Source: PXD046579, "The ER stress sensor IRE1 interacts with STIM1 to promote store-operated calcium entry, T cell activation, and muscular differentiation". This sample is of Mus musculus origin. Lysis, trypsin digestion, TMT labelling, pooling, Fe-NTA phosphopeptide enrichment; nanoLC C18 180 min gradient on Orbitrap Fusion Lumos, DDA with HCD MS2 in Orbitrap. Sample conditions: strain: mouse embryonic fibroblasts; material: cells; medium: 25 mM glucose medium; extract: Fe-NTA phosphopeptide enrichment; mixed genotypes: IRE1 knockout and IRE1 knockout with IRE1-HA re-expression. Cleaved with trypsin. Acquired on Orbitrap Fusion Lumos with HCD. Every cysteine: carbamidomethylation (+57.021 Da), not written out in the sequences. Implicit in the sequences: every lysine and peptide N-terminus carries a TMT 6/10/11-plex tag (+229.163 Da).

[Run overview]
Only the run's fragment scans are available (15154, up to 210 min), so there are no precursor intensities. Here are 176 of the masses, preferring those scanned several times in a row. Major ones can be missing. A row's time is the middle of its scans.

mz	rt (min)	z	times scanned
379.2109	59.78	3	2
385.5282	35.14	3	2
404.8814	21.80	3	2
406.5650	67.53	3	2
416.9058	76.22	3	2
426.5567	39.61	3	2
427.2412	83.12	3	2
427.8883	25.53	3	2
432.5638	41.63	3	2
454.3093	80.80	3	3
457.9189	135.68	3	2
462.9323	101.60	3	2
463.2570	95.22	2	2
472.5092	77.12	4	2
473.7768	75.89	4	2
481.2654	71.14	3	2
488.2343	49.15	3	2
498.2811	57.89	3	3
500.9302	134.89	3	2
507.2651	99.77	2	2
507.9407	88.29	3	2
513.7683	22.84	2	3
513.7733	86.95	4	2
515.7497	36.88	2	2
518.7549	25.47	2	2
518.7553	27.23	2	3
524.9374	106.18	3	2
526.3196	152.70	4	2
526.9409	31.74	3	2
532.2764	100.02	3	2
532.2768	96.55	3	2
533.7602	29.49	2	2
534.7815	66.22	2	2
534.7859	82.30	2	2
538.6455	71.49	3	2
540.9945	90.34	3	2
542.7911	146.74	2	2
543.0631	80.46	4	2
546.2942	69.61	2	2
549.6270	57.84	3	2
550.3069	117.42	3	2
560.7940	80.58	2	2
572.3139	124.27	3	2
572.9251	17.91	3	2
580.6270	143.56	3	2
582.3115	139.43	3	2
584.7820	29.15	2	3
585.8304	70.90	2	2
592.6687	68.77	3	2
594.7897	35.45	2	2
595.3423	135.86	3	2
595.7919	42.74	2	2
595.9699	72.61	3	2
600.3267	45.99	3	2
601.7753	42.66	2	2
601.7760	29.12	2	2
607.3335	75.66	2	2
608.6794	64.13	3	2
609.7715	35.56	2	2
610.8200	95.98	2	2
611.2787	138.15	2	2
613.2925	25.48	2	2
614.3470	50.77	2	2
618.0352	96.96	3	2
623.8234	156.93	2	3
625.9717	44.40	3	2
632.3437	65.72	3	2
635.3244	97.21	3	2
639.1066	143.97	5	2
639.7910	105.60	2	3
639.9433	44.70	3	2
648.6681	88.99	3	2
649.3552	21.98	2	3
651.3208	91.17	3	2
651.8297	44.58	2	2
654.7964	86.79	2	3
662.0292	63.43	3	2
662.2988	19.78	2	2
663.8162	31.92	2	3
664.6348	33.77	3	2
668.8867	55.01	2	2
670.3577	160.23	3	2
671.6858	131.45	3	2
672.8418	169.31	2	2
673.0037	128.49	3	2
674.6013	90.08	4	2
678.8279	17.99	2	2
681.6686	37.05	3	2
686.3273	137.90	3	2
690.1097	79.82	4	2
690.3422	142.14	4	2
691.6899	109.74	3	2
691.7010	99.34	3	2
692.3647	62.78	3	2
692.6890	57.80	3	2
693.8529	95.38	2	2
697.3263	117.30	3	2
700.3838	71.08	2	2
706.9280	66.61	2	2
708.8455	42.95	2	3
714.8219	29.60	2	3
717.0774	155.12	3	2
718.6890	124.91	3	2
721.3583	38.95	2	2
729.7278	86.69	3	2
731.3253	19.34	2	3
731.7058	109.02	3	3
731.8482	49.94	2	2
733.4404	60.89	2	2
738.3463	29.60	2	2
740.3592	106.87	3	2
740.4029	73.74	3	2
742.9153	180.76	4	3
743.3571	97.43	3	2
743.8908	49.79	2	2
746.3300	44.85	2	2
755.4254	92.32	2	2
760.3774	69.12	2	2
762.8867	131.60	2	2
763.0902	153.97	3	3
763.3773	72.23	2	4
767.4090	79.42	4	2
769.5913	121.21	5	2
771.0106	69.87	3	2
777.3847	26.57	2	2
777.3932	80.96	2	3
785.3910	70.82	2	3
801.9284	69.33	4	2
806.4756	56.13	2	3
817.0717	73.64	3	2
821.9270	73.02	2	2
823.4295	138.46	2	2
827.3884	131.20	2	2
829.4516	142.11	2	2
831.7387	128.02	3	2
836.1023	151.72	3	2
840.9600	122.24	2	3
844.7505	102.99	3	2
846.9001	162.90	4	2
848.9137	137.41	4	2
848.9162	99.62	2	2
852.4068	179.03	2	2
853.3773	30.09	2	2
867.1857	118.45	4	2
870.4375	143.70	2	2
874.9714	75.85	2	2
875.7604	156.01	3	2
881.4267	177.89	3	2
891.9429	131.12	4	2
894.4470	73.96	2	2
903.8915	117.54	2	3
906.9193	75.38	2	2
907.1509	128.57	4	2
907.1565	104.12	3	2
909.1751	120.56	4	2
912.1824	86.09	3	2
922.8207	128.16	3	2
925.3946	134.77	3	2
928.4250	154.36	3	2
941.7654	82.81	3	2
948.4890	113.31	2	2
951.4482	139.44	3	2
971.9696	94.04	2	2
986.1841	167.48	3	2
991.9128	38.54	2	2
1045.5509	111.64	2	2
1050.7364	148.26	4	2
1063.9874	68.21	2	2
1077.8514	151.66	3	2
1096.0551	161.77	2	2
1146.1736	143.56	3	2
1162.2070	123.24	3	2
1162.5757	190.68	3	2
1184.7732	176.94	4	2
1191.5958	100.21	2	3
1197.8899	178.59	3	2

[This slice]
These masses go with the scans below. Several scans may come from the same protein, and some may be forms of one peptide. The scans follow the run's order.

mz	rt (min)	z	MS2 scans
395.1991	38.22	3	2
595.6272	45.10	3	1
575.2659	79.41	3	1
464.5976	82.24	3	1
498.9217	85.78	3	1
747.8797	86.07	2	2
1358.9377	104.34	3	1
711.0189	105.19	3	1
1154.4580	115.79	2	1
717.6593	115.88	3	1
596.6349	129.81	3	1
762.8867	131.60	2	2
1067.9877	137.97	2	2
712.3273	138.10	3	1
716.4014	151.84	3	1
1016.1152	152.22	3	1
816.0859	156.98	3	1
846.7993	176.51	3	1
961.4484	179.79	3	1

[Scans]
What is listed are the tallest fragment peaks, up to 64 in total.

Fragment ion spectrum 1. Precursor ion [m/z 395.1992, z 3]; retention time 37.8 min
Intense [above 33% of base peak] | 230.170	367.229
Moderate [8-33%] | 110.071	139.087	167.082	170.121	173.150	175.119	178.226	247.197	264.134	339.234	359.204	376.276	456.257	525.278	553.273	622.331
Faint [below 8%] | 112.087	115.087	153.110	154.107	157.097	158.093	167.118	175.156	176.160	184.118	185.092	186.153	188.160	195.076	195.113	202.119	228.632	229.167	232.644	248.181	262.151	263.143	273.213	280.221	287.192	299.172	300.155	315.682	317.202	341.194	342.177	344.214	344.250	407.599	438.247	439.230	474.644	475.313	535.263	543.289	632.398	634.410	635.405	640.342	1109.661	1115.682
Top candidate: HPPS(+79.97)PPSR
Probability correct: 99%
Protein: Platelet endothelial aggregation receptor 1 (Pear1, Q8VIK5)
Peak labels: 230.17 [tag ion], 367.23 [b1], 456.26 [y4], 339.23 [a1], 359.20 [y3], 175.12 [y1], 167.08 [internal PS-H2O], 622.33 [y6-H3PO4], 525.28 [y5-H3PO4], 110.07 [imm. H], 184.12 [b1²⁺], 315.68 [b4-H3PO4²⁺], 112.09 [imm. R-NH3], 342.18 [y3-NH3], 195.11 [internal PP], 158.09 [y1-NH3], 439.23 [y4-NH3], 167.12 [internal PP-CO], 232.64 [b2²⁺], 228.63 [y4²⁺], 263.14 [y5-H3PO4²⁺], 262.15 [y2], 185.09 [internal PS], 341.19 [y3-H2O], 157.10 [internal PS-CO], 438.25 [y4-H2O]

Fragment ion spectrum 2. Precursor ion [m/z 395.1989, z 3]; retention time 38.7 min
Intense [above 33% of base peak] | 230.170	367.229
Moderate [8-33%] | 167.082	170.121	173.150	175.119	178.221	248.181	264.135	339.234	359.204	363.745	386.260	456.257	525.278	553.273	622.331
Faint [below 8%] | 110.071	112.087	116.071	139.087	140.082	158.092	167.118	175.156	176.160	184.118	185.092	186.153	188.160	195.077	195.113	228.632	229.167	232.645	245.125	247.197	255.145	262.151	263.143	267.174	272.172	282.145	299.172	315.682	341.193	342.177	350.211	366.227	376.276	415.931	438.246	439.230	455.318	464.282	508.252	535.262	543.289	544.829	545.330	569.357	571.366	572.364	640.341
Same precursor as scan 1. Recurring here: scan 1's b1, b1²⁺, b2²⁺, y1, y2, y3, y4 and y4²⁺.
Top candidate: HPPS(+79.97)PPSR
Probability correct: 99%
Protein: Platelet endothelial aggregation receptor 1 (Pear1, Q8VIK5)
Peak labels: 230.17 [tag ion], 367.23 [b1], 456.26 [y4], 339.23 [a1], 359.20 [y3], 175.12 [y1], 167.08 [internal PS-H2O], 622.33 [y6-H3PO4], 264.14 [internal PPS-H2O], 525.28 [y5-H3PO4], 315.68 [b4-H3PO4²⁺], 342.18 [y3-NH3], 195.11 [internal PP], 228.63 [y4²⁺], 184.12 [b1²⁺], 158.09 [y1-NH3], 439.23 [y4-NH3], 185.09 [internal PS], 110.07 [imm. H], 438.25 [y4-H2O], 167.12 [internal PP-CO], 263.14 [y5-H3PO4²⁺], 112.09 [imm. R-NH3], 282.15 [internal PPS], 232.65 [b2²⁺], 245.13 [y2-NH3], 262.15 [y2], 341.19 [y3-H2O], 464.28 [b2]

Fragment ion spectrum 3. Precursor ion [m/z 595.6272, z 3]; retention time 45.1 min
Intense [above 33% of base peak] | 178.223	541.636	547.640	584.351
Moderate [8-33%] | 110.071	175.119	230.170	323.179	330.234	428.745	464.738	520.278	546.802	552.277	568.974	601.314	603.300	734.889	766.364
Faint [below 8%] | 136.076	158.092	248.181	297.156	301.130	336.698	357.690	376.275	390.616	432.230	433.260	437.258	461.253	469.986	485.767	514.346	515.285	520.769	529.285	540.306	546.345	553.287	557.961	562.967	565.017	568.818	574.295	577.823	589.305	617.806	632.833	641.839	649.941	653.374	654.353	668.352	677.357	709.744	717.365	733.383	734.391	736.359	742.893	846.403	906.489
Top candidate: GSSM(+15.99)GVRNS(+79.97)PQALR
Probability correct: 90%
Protein: Serine/threonine-protein kinase TAO1 (Taok1, Q5F2E8)
Peak labels: 584.35 [y5], 175.12 [y1], 230.17 [tag ion], 552.28 [b9-H3PO4²⁺], 601.31 [b5-CH4SO], 574.30 [precursor-CH4SO³⁺], 433.26 [a3], 158.09 [y1-NH3], 461.25 [b3], 653.37 [y6-H3PO4], 589.31 [y10²⁺], 540.31 [y10-H3PO4²⁺], 562.97 [precursor-H3PO4³⁺]

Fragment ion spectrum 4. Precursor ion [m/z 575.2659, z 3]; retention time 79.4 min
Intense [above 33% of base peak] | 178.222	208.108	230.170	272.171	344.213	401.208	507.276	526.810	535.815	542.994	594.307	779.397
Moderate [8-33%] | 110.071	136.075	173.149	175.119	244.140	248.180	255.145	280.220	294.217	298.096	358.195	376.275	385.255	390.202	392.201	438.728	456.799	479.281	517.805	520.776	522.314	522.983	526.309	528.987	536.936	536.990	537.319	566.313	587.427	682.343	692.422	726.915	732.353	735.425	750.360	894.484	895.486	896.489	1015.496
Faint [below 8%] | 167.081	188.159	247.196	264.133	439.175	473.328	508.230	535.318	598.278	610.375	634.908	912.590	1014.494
Top candidate: NYSSS(+79.97)PPCHLPR
Probability correct: 85%
Alternative assignments: NYSS(+79.97)SPPCHLPR 10%
These differ only in where the modification sits.
Protein: Transcriptional repressor NF-X1 (Nfx1, B1AY10)
Peak labels (first sequence): 779.40 [y6], 230.17 [tag ion], 594.31 [b3], 507.28 [b2], 344.21 [b1], 272.17 [y2], 175.12 [y1], 522.31 [y4], 682.34 [y5], 750.36 [b5-H3PO4], 385.26 [y3], 110.07 [imm. H], 479.28 [a2], 566.31 [a3], 136.08 [imm. Y], 438.73 [y7²⁺], 390.20 [y6²⁺], 255.15 [y2-NH3], 508.23 [internal PCHL]

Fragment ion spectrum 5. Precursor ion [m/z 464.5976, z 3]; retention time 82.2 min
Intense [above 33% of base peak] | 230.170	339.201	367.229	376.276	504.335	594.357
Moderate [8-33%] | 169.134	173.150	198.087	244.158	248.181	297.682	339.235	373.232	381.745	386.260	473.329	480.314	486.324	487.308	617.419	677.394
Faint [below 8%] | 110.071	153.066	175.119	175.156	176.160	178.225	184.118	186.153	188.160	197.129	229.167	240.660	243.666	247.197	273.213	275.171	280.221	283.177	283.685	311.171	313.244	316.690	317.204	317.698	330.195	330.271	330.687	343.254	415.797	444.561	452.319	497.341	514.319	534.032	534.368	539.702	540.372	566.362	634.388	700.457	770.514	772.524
Top candidate: HLNT(+79.97)IQK
Probability correct: 99%
Protein: Serine/threonine-protein kinase TAO1 (Taok1, Q5F2E8)
Peak labels: 230.17 [tag ion], 504.34 [y2], 367.23 [b1], 376.28 [y1], 339.20 [b4-H3PO4²⁺], 594.36 [b3], 487.31 [y2-NH3], 480.31 [b2], 677.39 [b4-H3PO4], 297.68 [b3²⁺], 339.24 [a1], 617.42 [y3], 486.32 [y2-H2O], 244.16 [y2-NH3²⁺], 700.46 [y4-H3PO4], 110.07 [imm. H], 184.12 [b1²⁺], 452.32 [a2], 240.66 [b2²⁺], 566.36 [a3]

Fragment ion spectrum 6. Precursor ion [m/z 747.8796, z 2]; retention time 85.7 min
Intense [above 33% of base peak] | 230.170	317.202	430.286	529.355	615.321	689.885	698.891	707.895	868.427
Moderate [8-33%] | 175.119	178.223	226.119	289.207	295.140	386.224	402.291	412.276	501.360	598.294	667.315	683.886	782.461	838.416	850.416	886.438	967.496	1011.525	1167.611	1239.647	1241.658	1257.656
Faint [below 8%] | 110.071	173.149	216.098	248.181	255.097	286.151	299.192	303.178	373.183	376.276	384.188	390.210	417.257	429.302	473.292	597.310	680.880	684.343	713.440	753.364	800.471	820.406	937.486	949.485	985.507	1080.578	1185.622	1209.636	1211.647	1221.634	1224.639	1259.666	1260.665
Top candidate: SIVPSS(+79.97)PQSQR
Probability correct: 99%
Protein: Stromal interaction molecule 2 (Stim2, P83093)
Peak labels: 529.36 [b3], 430.29 [b2], 615.32 [y5], 698.89 [precursor-H3PO4²⁺], 230.17 [tag ion], 317.20 [b1], 868.43 [y8-H3PO4], 402.29 [a2], 175.12 [y1], 782.46 [b6-H3PO4], 501.36 [a3], 967.50 [y9-H3PO4], 289.21 [a1], 598.29 [y5-NH3], 412.28 [b2-H2O], 226.12 [internal PQ], 390.21 [y3], 684.34 [y6-H3PO4], 373.18 [y3-NH3], 1080.58 [y10-H3PO4], 303.18 [y2], 216.10 [internal QS], 597.31 [y5-H2O], 713.44 [b5], 286.15 [y2-NH3]

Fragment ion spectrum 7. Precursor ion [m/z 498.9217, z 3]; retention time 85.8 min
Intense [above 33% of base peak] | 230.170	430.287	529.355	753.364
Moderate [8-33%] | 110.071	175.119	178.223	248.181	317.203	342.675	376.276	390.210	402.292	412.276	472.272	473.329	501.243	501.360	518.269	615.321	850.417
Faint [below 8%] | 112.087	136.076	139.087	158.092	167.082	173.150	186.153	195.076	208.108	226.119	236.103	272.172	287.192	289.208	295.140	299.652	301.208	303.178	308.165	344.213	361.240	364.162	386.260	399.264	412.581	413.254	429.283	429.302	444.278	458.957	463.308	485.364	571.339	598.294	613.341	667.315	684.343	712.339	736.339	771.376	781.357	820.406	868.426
Same neutral mass as scan 6, in a different charge state and at about the same time. Recurring here: that scan's b1, b2, b3, y1, y2, y3 and y5.
Top candidate: SIVPSS(+79.97)PQSQR
Probability correct: 98%
Protein: Stromal interaction molecule 2 (Stim2, P83093)
Peak labels: 430.29 [b2], 529.36 [b3], 230.17 [tag ion], 317.20 [b1], 402.29 [a2], 175.12 [y1], 615.32 [y5], 390.21 [y3], 518.27 [y4], 501.36 [a3], 342.68 [y6-H3PO4²⁺], 412.28 [b2-H2O], 501.24 [y4-NH3], 308.17 [y5²⁺], 684.34 [y6-H3PO4], 771.38 [y7-H3PO4], 112.09 [imm. R-NH3], 158.09 [y1-NH3], 299.65 [y5-NH3²⁺], 868.43 [y8-H3PO4], 598.29 [y5-NH3], 303.18 [y2], 289.21 [a1], 226.12 [internal PQ]

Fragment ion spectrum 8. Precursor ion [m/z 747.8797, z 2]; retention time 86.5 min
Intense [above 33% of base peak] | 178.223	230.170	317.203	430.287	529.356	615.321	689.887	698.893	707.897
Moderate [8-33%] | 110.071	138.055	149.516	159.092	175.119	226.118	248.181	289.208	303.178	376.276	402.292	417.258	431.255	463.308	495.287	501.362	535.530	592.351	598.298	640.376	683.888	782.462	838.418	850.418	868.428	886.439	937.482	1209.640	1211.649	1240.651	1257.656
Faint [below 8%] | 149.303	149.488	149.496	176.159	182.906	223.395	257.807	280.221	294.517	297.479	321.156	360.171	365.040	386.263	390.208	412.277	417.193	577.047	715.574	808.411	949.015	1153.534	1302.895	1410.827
Same precursor as scan 6. The peaks in common include scan 6's b1, b2, b3, y1, y2, y3 and y5.
Top candidate: SIVPSS(+79.97)PQSQR
Probability correct: 80%
Alternative assignments: SIVPS(+79.97)SPQSQR 15%
These differ only in where the modification sits.
Protein: Stromal interaction molecule 2 (Stim2, P83093)
Peak labels (first sequence): 529.36 [b3], 230.17 [tag ion], 430.29 [b2], 698.89 [precursor-H3PO4²⁺], 615.32 [y5], 317.20 [b1], 402.29 [a2], 868.43 [y8-H3PO4], 175.12 [y1], 782.46 [b6-H3PO4], 289.21 [a1], 226.12 [internal PQ], 501.36 [a3], 303.18 [y2], 598.30 [y5-NH3], 412.28 [b2-H2O], 390.21 [y3]

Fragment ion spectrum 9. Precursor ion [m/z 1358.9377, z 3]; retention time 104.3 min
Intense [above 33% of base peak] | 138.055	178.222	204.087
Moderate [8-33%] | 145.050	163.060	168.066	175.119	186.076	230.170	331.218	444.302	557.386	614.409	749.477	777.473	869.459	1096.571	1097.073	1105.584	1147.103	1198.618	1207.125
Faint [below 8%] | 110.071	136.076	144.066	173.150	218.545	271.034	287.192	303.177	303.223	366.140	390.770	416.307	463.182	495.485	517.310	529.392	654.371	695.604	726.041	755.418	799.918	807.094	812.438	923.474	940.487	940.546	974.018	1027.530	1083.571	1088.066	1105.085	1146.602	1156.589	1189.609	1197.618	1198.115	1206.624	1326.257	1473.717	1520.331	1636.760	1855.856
Top candidate: TLLGYYN(+1864.63)QSAGGTHTIQR as its M+1 isotope
Probability correct: 90%
Protein: a variant or close relative of H-2 class I histocompatibility antigen, D-B alpha chain (H2-D1, P01899)
Peak labels: 138.06 [HexNAc fragment oxonium], 204.09 [HexNAc oxonium], 168.07 [HexNAc-2H2O oxonium], 1207.13 [Y1²⁺ 13C], 444.30 [b2], 557.39 [b3], 614.41 [b4], 331.22 [b1], 1105.58 [Y0²⁺ 13C], 230.17 [tag ion], 186.08 [HexNAc-H2O oxonium], 777.47 [b5], 869.46 [y8], 175.12 [y1], 749.48 [a5], 1105.09 [Y0²⁺], 1027.53 [y10], 144.07 [HexNAc fragment oxonium], 1206.62 [Y1²⁺], 416.31 [a2], 517.31 [y4], 303.22 [a1], 136.08 [imm. Y], 529.39 [a3], 812.44 [y7], 303.18 [y2], 366.14 [HexHexNAc oxonium], 110.07 [imm. H], 654.37 [y5], 755.42 [y6], 923.47 [y9-NH3]

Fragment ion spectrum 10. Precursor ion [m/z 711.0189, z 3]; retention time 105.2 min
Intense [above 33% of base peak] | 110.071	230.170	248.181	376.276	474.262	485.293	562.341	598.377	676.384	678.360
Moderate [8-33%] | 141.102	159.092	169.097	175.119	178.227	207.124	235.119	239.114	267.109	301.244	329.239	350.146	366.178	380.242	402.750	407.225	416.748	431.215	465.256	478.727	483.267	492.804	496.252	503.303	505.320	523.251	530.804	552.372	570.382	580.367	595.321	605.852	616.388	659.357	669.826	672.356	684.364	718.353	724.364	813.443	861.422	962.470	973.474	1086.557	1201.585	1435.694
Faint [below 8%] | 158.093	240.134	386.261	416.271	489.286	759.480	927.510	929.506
Top candidate: VSS(+79.97)IPHDLCHNGEK
Probability correct: 98%
Protein: Stromal interaction molecule 2 (Stim2, P83093)
Peak labels: 230.17 [tag ion], 676.38 [y4], 598.38 [b4-H3PO4], 110.07 [imm. H], 474.26 [b7-H3PO4²⁺], 562.34 [y3], 485.29 [b3-H3PO4], 376.28 [y1], 678.36 [precursor-H3PO4³⁺], 813.44 [y5], 973.47 [y6], 350.15 [internal PHD], 407.23 [y5²⁺], 718.35 [y10²⁺], 329.24 [b1], 301.24 [a1], 235.12 [internal PH], 659.36 [y4-NH3], 1201.59 [y8], 416.75 [b6-H3PO4²⁺], 669.83 [y9²⁺], 530.80 [b8-H3PO4²⁺], 1086.56 [y7], 478.73 [y6-NH3²⁺], 1435.69 [y10], 505.32 [y2], 366.18 [internal HDL], 523.25 [b7²⁺], 207.12 [internal PH-CO], 416.27 [b2]

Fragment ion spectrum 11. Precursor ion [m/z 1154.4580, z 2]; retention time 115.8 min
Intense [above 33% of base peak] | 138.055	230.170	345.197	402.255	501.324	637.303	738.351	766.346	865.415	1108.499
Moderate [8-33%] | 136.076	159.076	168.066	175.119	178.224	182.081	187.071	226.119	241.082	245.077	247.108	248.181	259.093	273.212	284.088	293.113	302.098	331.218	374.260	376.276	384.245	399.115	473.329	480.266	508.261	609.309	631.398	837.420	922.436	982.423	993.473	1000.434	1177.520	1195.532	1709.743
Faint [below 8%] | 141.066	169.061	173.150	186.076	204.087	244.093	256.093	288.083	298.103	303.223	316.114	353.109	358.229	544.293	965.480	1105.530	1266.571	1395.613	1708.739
Top candidate: DYEEVGADSAEGDDEGEEY
Probability correct: 99%
Protein: Tubulin alpha-1C chain (Tuba1c, P68373)
Peak labels: 766.35 [b4], 230.17 [tag ion], 637.30 [b3], 1108.50 [b8], 345.20 [b1], 865.42 [b5], 738.35 [a4], 922.44 [b6], 293.11 [y2-H2O], 508.26 [b2], 993.47 [b7], 837.42 [a5], 609.31 [a3], 1195.53 [b9], 182.08 [y1], 1177.52 [b9-H2O], 136.08 [imm. Y], 302.10 [internal EGD], 284.09 [internal EGD-H2O], 480.27 [a2], 316.11 [internal EGE], 288.08 [internal GDD], 965.48 [a7], 298.10 [internal EGE-H2O], 244.09 [internal GAD], 1395.61 [b11], 1266.57 [b10]

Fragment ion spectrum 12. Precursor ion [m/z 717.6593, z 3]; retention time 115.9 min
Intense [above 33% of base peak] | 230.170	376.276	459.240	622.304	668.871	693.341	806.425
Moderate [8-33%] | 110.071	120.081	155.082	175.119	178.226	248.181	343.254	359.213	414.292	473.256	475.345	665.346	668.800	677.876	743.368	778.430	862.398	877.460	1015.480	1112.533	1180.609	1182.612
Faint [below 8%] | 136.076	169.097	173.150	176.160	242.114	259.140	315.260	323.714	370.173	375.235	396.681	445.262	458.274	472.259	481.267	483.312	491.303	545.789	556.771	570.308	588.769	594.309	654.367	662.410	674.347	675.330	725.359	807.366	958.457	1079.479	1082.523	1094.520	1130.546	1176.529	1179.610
Top candidate: GGDYALAPGSQSS(+79.97)EM(+15.99)SLR
Probability correct: 45%
Alternative assignments: GGDYALAPGSQS(+79.97)SEM(+15.99)SLR 40%
These differ only in where the modification sits.
Protein: H-2 class I histocompatibility antigen, D-B alpha chain (H2-D1, P01899) (or a close relative)
Peak labels (first sequence): 693.34 [b5], 230.17 [tag ion], 459.24 [b3], 622.30 [b4], 806.43 [b6], 665.35 [a5], 877.46 [b7], 175.12 [y1], 778.43 [a6], 136.08 [imm. Y], 807.37 [y7-H3PO4], 375.24 [y3], 1176.53 [y11-H3PO4], 1079.48 [y10-H3PO4], 594.31 [a4], 458.27 [y4-CH4SO], 675.33 [b5-H2O], 242.11 [internal PGS], 588.77 [y11-H3PO4²⁺], 370.17 [internal PGSQ]

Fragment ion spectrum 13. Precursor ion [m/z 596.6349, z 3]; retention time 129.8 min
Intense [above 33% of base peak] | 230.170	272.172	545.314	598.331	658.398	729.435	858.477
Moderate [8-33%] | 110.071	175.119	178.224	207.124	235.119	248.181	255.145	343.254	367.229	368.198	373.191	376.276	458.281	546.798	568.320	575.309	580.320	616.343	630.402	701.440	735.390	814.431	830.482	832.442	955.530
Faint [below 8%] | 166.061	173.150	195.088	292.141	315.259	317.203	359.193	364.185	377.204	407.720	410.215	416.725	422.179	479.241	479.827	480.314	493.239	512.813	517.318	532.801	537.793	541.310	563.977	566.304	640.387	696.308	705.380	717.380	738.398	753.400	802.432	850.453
Top candidate: LDSLAEPHGLSS(+79.97)PR
Probability correct: 95%
Protein: Rho guanine nucleotide exchange factor 5 (Arhgef5, E9Q7D5)
Peak labels: 858.48 [b6], 272.17 [y2], 729.44 [b5], 658.40 [b4], 230.17 [tag ion], 545.31 [b3], 598.33 [y6-H3PO4], 458.28 [b2], 235.12 [internal PH], 175.12 [y1], 830.48 [a6], 110.07 [imm. H], 630.40 [a4], 207.12 [internal PH-CO], 575.31 [b9²⁺], 832.44 [y8-H3PO4], 735.39 [y7-H3PO4], 368.20 [y7-H3PO4²⁺], 343.25 [b1], 546.80 [b8²⁺], 701.44 [a5], 255.15 [y2-NH3], 955.53 [b7], 292.14 [internal PHG], 315.26 [a1], 640.39 [b4-H2O], 696.31 [y6], 566.30 [b9-H2O²⁺], 541.31 [y5-H3PO4], 563.98 [precursor-H3PO4³⁺], 195.09 [internal HG], 537.79 [b8-H2O²⁺], 416.73 [y8-H3PO4²⁺], 517.32 [a3]

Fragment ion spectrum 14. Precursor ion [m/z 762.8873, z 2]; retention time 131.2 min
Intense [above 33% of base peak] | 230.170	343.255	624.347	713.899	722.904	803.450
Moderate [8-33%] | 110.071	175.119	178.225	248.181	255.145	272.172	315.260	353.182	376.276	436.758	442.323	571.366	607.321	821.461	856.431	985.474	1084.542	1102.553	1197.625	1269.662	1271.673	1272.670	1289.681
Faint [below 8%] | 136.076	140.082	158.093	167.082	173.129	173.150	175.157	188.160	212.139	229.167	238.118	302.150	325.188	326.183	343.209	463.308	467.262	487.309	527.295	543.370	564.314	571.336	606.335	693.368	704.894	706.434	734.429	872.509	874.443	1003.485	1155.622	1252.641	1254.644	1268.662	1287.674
Top candidate: IVEYS(+79.97)PPSAPR
Probability correct: 99%
Protein: Bromodomain-containing protein 1 (Brd1, G5E8P1)
Peak labels: 230.17 [tag ion], 624.35 [y6], 713.90 [precursor-H3PO4²⁺], 343.26 [b1], 803.45 [b5-H3PO4], 315.26 [a1], 1084.54 [y10-H3PO4], 571.37 [b3], 255.15 [y2-NH3], 442.32 [b2], 856.43 [y8-H3PO4], 272.17 [y2], 175.12 [y1], 985.47 [y9-H3PO4], 607.32 [y6-NH3], 353.18 [internal PPSA], 136.08 [imm. Y], 734.43 [b4], 343.21 [y3], 606.34 [y6-H2O], 527.30 [y5], 1155.62 [b9-H3PO4], 706.43 [a4], 543.37 [a3], 693.37 [y7-H3PO4], 326.18 [y3-NH3], 158.09 [y1-NH3]

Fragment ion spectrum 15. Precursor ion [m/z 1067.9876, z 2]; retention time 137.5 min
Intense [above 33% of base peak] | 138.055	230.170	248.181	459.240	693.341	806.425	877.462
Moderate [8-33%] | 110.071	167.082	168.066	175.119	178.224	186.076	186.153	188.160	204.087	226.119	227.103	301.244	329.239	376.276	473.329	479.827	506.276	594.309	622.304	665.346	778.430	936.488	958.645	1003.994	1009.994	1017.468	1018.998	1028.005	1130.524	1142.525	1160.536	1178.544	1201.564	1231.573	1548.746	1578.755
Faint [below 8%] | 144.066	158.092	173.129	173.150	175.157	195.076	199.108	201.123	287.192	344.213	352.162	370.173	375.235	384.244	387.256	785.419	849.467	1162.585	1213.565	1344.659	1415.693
Top candidate: GGDYALAPGS(+79.97)QSSEMSLR
Probability correct: 45%
Alternative assignments: GGDYALAPGSQS(+79.97)SEMSLR 25%; GGDYALAPGSQSS(+79.97)EMSLR 25%
These differ only in where the modification sits.
Protein: H-2 class I histocompatibility antigen, D-B alpha chain (H2-D1, P01899) (or a close relative)
Peak labels (first sequence): 230.17 [tag ion], 459.24 [b3], 693.34 [b5], 806.43 [b6], 877.46 [b7], 622.30 [b4], 175.12 [y1], 1160.54 [y11-H3PO4], 1019.00 [precursor-H3PO4²⁺], 665.35 [a5], 778.43 [a6], 506.28 [y4], 1231.57 [y12-H3PO4], 226.12 [internal APG], 1578.76 [y15-H3PO4], 594.31 [a4], 1415.69 [y14-H3PO4], 375.24 [y3], 158.09 [y1-NH3], 287.19 [b1], 849.47 [a7], 201.12 [internal SL], 173.13 [internal SL-CO], 1344.66 [y13-H3PO4], 344.21 [b2]

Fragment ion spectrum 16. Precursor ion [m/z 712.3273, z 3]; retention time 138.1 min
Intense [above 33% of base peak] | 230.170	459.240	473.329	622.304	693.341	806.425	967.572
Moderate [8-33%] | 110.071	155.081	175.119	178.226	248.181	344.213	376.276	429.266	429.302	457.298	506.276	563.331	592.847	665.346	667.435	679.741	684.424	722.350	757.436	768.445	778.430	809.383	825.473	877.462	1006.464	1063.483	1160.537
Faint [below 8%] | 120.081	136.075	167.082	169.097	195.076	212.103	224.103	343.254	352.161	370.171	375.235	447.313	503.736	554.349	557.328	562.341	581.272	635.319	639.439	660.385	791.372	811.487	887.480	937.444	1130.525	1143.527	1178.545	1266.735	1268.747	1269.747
Top candidate: GGDYALAPGS(+79.97)QSSEMSLR
Probability correct: 98%
Protein: H-2 class I histocompatibility antigen, D-B alpha chain (H2-D1, P01899) (or a close relative)
Peak labels: 693.34 [b5], 230.17 [tag ion], 459.24 [b3], 622.30 [b4], 806.43 [b6], 1160.54 [y11-H3PO4], 344.21 [b2], 1063.48 [y10-H3PO4], 665.35 [a5], 175.12 [y1], 877.46 [b7], 506.28 [y4], 778.43 [a6], 155.08 [internal PG], 809.38 [y7], 1006.46 [y9-H3PO4], 722.35 [y6], 937.44 [y8], 375.24 [y3], 169.10 [internal AP], 136.08 [imm. Y], 635.32 [y5], 791.37 [y7-H2O], 503.74 [y9-H3PO4²⁺]

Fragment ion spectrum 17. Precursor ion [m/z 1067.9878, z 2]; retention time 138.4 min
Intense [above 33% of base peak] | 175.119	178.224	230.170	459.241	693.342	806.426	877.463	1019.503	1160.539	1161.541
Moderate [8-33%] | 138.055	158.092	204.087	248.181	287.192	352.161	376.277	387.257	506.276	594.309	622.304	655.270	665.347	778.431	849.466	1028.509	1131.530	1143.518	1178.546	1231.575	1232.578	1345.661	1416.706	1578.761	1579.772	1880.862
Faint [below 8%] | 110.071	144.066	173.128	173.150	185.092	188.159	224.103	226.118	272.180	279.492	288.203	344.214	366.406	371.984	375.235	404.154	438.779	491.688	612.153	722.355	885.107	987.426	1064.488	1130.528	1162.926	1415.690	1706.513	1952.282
The same neutral mass as scan 16, at another charge and at about the same time. Shared peaks include that scan's b4, b5, b6, b7, y1, y3, y4 and y6.
Top candidate: GGDYALAPGS(+79.97)QSSEMSLR
Probability correct: 55%
Alternative assignments: GGDYALAPGSQS(+79.97)SEMSLR 40%
These differ only in where the modification sits.
Protein: H-2 class I histocompatibility antigen, D-B alpha chain (H2-D1, P01899) (or a close relative)
Peak labels (first sequence): 459.24 [b3], 693.34 [b5], 230.17 [tag ion], 806.43 [b6], 1161.54 [y11-H3PO4 13C], 877.46 [b7], 1160.54 [y11-H3PO4], 175.12 [y1], 622.30 [b4], 665.35 [a5], 506.28 [y4], 1232.58 [y12-H3PO4 13C], 778.43 [a6], 1231.58 [y12-H3PO4], 1579.77 [y15-H3PO4 13C], 158.09 [y1-NH3], 287.19 [b1], 1578.76 [y15-H3PO4], 849.47 [a7], 594.31 [a4], 1415.69 [y14-H3PO4], 344.21 [b2], 722.36 [y6], 375.24 [y3], 288.20 [y2], 226.12 [internal APG]

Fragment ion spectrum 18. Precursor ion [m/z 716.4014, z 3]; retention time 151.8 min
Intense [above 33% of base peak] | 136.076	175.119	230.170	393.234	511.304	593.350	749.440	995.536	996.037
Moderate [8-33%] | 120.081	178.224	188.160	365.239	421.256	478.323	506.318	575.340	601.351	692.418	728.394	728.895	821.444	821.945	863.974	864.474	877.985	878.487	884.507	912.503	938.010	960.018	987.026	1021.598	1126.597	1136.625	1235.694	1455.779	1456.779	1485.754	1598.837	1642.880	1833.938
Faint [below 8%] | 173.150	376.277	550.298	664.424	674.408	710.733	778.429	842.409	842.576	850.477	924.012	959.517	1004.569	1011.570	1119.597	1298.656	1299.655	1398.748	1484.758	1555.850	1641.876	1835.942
Top candidate: YISVGYVDNKEFVR
Probability correct: 99%
Protein: H-2 class I histocompatibility antigen, D-B alpha chain (H2-D1, P01899) (or a close relative)
Peak labels: 230.17 [tag ion], 393.23 [b1], 511.30 [y6²⁺], 749.44 [b5], 175.12 [y1], 136.08 [imm. Y], 593.35 [b3], 506.32 [b2], 1456.78 [y10 13C], 821.95 [y12²⁺ 13C], 365.24 [a1], 912.50 [b6], 1455.78 [y10], 421.26 [y3], 1126.60 [b8], 692.42 [b4], 821.44 [y12²⁺], 1642.88 [y12 13C], 1021.60 [y6], 863.97 [b11²⁺], 884.51 [a6], 1136.63 [y7], 1235.69 [y8], 728.90 [y10²⁺ 13C], 478.32 [a2], 728.39 [y10²⁺], 877.99 [y13²⁺], 120.08 [imm. F], 575.34 [b3-H2O], 601.35 [internal NKE], 1641.88 [y12], 1004.57 [y6-NH3], 710.73 [precursor-NH3³⁺], 1398.75 [y9], 674.41 [b4-H2O], 550.30 [y4], 1011.57 [b7], 664.42 [a4], 1119.60 [y7-NH3]

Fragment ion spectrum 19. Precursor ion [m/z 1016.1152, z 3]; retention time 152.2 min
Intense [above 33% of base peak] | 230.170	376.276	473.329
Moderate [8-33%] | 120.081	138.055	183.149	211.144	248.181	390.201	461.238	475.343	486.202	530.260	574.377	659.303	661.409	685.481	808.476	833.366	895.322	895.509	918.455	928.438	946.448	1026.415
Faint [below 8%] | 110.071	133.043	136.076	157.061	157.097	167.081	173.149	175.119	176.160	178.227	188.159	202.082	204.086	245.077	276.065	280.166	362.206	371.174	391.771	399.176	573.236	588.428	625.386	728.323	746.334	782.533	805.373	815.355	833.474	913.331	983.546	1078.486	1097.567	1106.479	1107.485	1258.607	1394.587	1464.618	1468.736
Top candidate: CAS(+79.97)ESSICSSNSPLCDSSFSTPK
Probability correct: 90%
Alternative assignments: CASES(+79.97)SICSSNSPLCDSSFSTPK 5%
These differ only in where the modification sits.
Protein: Bromodomain-containing protein 1 (Brd1, G5E8P1)
Peak labels (first sequence): 473.33 [y2], 230.17 [tag ion], 376.28 [y1], 661.41 [y4], 183.15 [internal PL-CO], 833.37 [b6-H3PO4], 390.20 [b1], 659.30 [b4-H3PO4], 574.38 [y3], 946.45 [b7-H3PO4], 211.14 [internal PL], 530.26 [b3-H3PO4], 120.08 [imm. F], 808.48 [y5], 895.51 [y6], 486.20 [internal PLCD], 1026.42 [b7-H2O], 461.24 [b2], 746.33 [b5-H3PO4], 913.33 [b6-H2O], 362.21 [a1], 133.04 [imm. C(cam)], 1107.49 [b8-H3PO4 13C], 1097.57 [y8], 1106.48 [b8-H3PO4], 1394.59 [b11-H3PO4], 276.07 [internal CD], 202.08 [internal SN], 371.17 [internal PLC], 573.24 [internal PLCDS]

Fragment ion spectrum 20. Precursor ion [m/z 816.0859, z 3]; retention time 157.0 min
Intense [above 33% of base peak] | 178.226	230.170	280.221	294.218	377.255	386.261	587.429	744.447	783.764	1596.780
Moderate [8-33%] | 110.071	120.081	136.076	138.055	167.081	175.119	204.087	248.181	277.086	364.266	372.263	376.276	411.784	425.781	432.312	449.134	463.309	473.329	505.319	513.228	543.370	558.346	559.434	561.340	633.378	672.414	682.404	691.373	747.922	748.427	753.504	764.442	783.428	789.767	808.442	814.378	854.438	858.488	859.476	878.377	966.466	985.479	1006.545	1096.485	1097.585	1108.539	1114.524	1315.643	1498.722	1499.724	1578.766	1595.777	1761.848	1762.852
Top candidate: KPS(+79.97)PPSSLEMYQTLSSR
Probability correct: 99%
Protein: Stromal interaction molecule 2 (Stim2, P83093)
Peak labels: 377.26 [b3-H3PO4²⁺], 230.17 [tag ion], 1596.78 [y14 13C], 587.43 [b1], 294.22 [b1²⁺], 1595.78 [y14], 175.12 [y1], 985.48 [y8], 1762.85 [y16-H3PO4 13C], 1114.52 [y9], 1499.72 [y13 13C], 561.34 [b7-H3PO4²⁺], 753.50 [b3-H3PO4], 682.40 [b9-H3PO4²⁺], 1498.72 [y13], 1761.85 [y16-H3PO4], 136.08 [imm. Y], 748.43 [b10-H3PO4²⁺ 13C], 854.44 [y7], 691.37 [y6], 559.43 [a1], 747.92 [b10-H3PO4²⁺], 425.78 [b4-H3PO4²⁺], 783.43 [precursor-H3PO4³⁺]

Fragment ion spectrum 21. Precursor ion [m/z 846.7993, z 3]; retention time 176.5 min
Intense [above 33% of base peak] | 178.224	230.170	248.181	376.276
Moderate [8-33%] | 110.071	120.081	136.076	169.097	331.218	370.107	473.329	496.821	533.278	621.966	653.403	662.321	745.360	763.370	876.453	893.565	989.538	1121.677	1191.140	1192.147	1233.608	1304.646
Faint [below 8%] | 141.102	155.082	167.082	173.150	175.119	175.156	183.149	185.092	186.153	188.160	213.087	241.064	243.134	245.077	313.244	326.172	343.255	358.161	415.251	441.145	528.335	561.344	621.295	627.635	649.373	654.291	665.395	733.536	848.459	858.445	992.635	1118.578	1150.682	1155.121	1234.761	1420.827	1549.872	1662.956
Top candidate: TSDETLLEDAIEVCKK
Probability correct: 99%
Protein: Ubiquitin carboxyl-terminal hydrolase isozyme L3 (Uchl3, Q9JKB1)
Peak labels: 230.17 [tag ion], 376.28 [y1], 876.45 [b6], 1233.61 [b9], 763.37 [b5], 533.28 [b3], 1121.68 [y5], 989.54 [b7], 662.32 [b4], 653.40 [y7²⁺], 893.57 [y3], 1304.65 [b10], 331.22 [b1], 496.82 [y4²⁺], 745.36 [b5-H2O], 733.54 [y2], 992.64 [y4], 1118.58 [b8], 1234.76 [y6], 245.08 [internal DE], 1549.87 [y9], 561.34 [y5²⁺], 858.45 [b6-H2O], 848.46 [a6], 243.13 [internal LE], 1420.83 [y8], 358.16 [internal LED], 1662.96 [y10]

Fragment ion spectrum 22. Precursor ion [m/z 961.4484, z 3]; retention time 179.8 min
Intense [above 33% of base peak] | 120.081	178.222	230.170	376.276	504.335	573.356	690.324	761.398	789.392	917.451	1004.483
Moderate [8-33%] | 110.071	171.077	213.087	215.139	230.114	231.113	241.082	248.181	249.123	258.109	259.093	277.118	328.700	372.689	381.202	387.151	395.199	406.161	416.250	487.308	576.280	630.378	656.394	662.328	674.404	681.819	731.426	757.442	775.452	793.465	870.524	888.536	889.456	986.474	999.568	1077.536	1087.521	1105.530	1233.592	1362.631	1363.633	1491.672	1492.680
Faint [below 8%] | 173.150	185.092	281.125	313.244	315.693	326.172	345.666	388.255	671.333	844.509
Top candidate: WCNVQSTQEEFEELTTS(+79.97)QK
Probability correct: 99%
Protein: Deoxycytidine kinase (Dck, P43346)
Peak labels: 230.17 [tag ion], 917.45 [b5], 789.39 [b4], 690.32 [b3], 376.28 [y1], 573.36 [y3-H3PO4], 1004.48 [b6], 120.08 [imm. F], 761.40 [a4], 504.34 [y2], 241.08 [internal EE-H2O], 674.40 [y4-H3PO4], 576.28 [b2], 259.09 [internal EE], 1105.53 [b7], 416.25 [b1], 277.12 [internal EF], 775.45 [y5-H3PO4], 889.46 [a5], 1233.59 [b8], 258.11 [internal QE], 249.12 [internal EF-CO], 662.33 [a3], 1363.63 [b9 13C], 1492.68 [b10 13C], 1087.52 [b7-H2O], 1491.67 [b10], 487.31 [y2-NH3], 1362.63 [b9], 230.11 [internal TQ], 1077.54 [a7], 986.47 [b6-H2O], 406.16 [internal EEF], 888.54 [y6-H3PO4], 387.15 [internal QEE], 215.14 [internal LT], 671.33 [y3], 388.26 [a1]

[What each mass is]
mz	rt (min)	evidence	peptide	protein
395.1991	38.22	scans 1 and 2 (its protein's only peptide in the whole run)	HPPS(+79.97)PPSR	Pear1 (rests on one peptide)
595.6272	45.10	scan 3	GSSM(+15.99)GVRNS(+79.97)PQALR	Taok1
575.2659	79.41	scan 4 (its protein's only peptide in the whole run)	NYSSS(+79.97)PPCHLPR (site uncertain)	Nfx1 (rests on one peptide)
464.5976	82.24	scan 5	HLNT(+79.97)IQK	Taok1
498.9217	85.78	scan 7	SIVPSS(+79.97)PQSQR	Stim2
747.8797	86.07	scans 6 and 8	SIVPSS(+79.97)PQSQR	Stim2
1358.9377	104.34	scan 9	TLLGYYN(+1864.63)QSAGGTHTIQR as its M+1 isotope	a variant or close relative of H2-D1
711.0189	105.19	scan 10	VSS(+79.97)IPHDLCHNGEK	Stim2
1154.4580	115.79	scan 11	DYEEVGADSAEGDDEGEEY	Tuba1c
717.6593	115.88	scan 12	GGDYALAPGSQSS(+79.97)EM(+15.99)SLR (site uncertain)	H2-D1 (or a close relative)
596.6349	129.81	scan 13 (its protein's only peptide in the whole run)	LDSLAEPHGLSS(+79.97)PR	Arhgef5 (rests on one peptide)
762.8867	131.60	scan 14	IVEYS(+79.97)PPSAPR	Brd1
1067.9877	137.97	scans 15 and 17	GGDYALAPGS(+79.97)QSSEMSLR (site uncertain)	H2-D1 (or a close relative)
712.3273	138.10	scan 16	GGDYALAPGS(+79.97)QSSEMSLR	H2-D1 (or a close relative)
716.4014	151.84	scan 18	YISVGYVDNKEFVR	H2-D1 (or a close relative)
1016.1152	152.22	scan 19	CAS(+79.97)ESSICSSNSPLCDSSFSTPK (site uncertain)	Brd1
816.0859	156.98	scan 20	KPS(+79.97)PPSSLEMYQTLSSR	Stim2
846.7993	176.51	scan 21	TSDETLLEDAIEVCKK	Uchl3
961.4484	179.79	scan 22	WCNVQSTQEEFEELTTS(+79.97)QK	Dck

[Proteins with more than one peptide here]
- Scans 3 and 5: 2 peptides of Serine/threonine-protein kinase TAO1 (Taok1, Q5F2E8). These scans cover residues 666-672 and 957-970 of its 1001 residues.
- Scans 6, 7, 8, 10 and 20: 3 peptides of Stromal interaction molecule 2 (Stim2, P83093). These scans cover residues 518-528, 607-623 and 717-730 of its 746 residues.
- Scans 9, 12, 15, 16, 17 and 18: 3 peptides of H-2 class I histocompatibility antigen, D-B alpha chain (H2-D1, P01899) or of its close relatives.
- Scans 14 and 19: 2 peptides of Bromodomain-containing protein 1 (Brd1, G5E8P1). These scans cover residues 124-134 and 850-872 of its 1058 residues.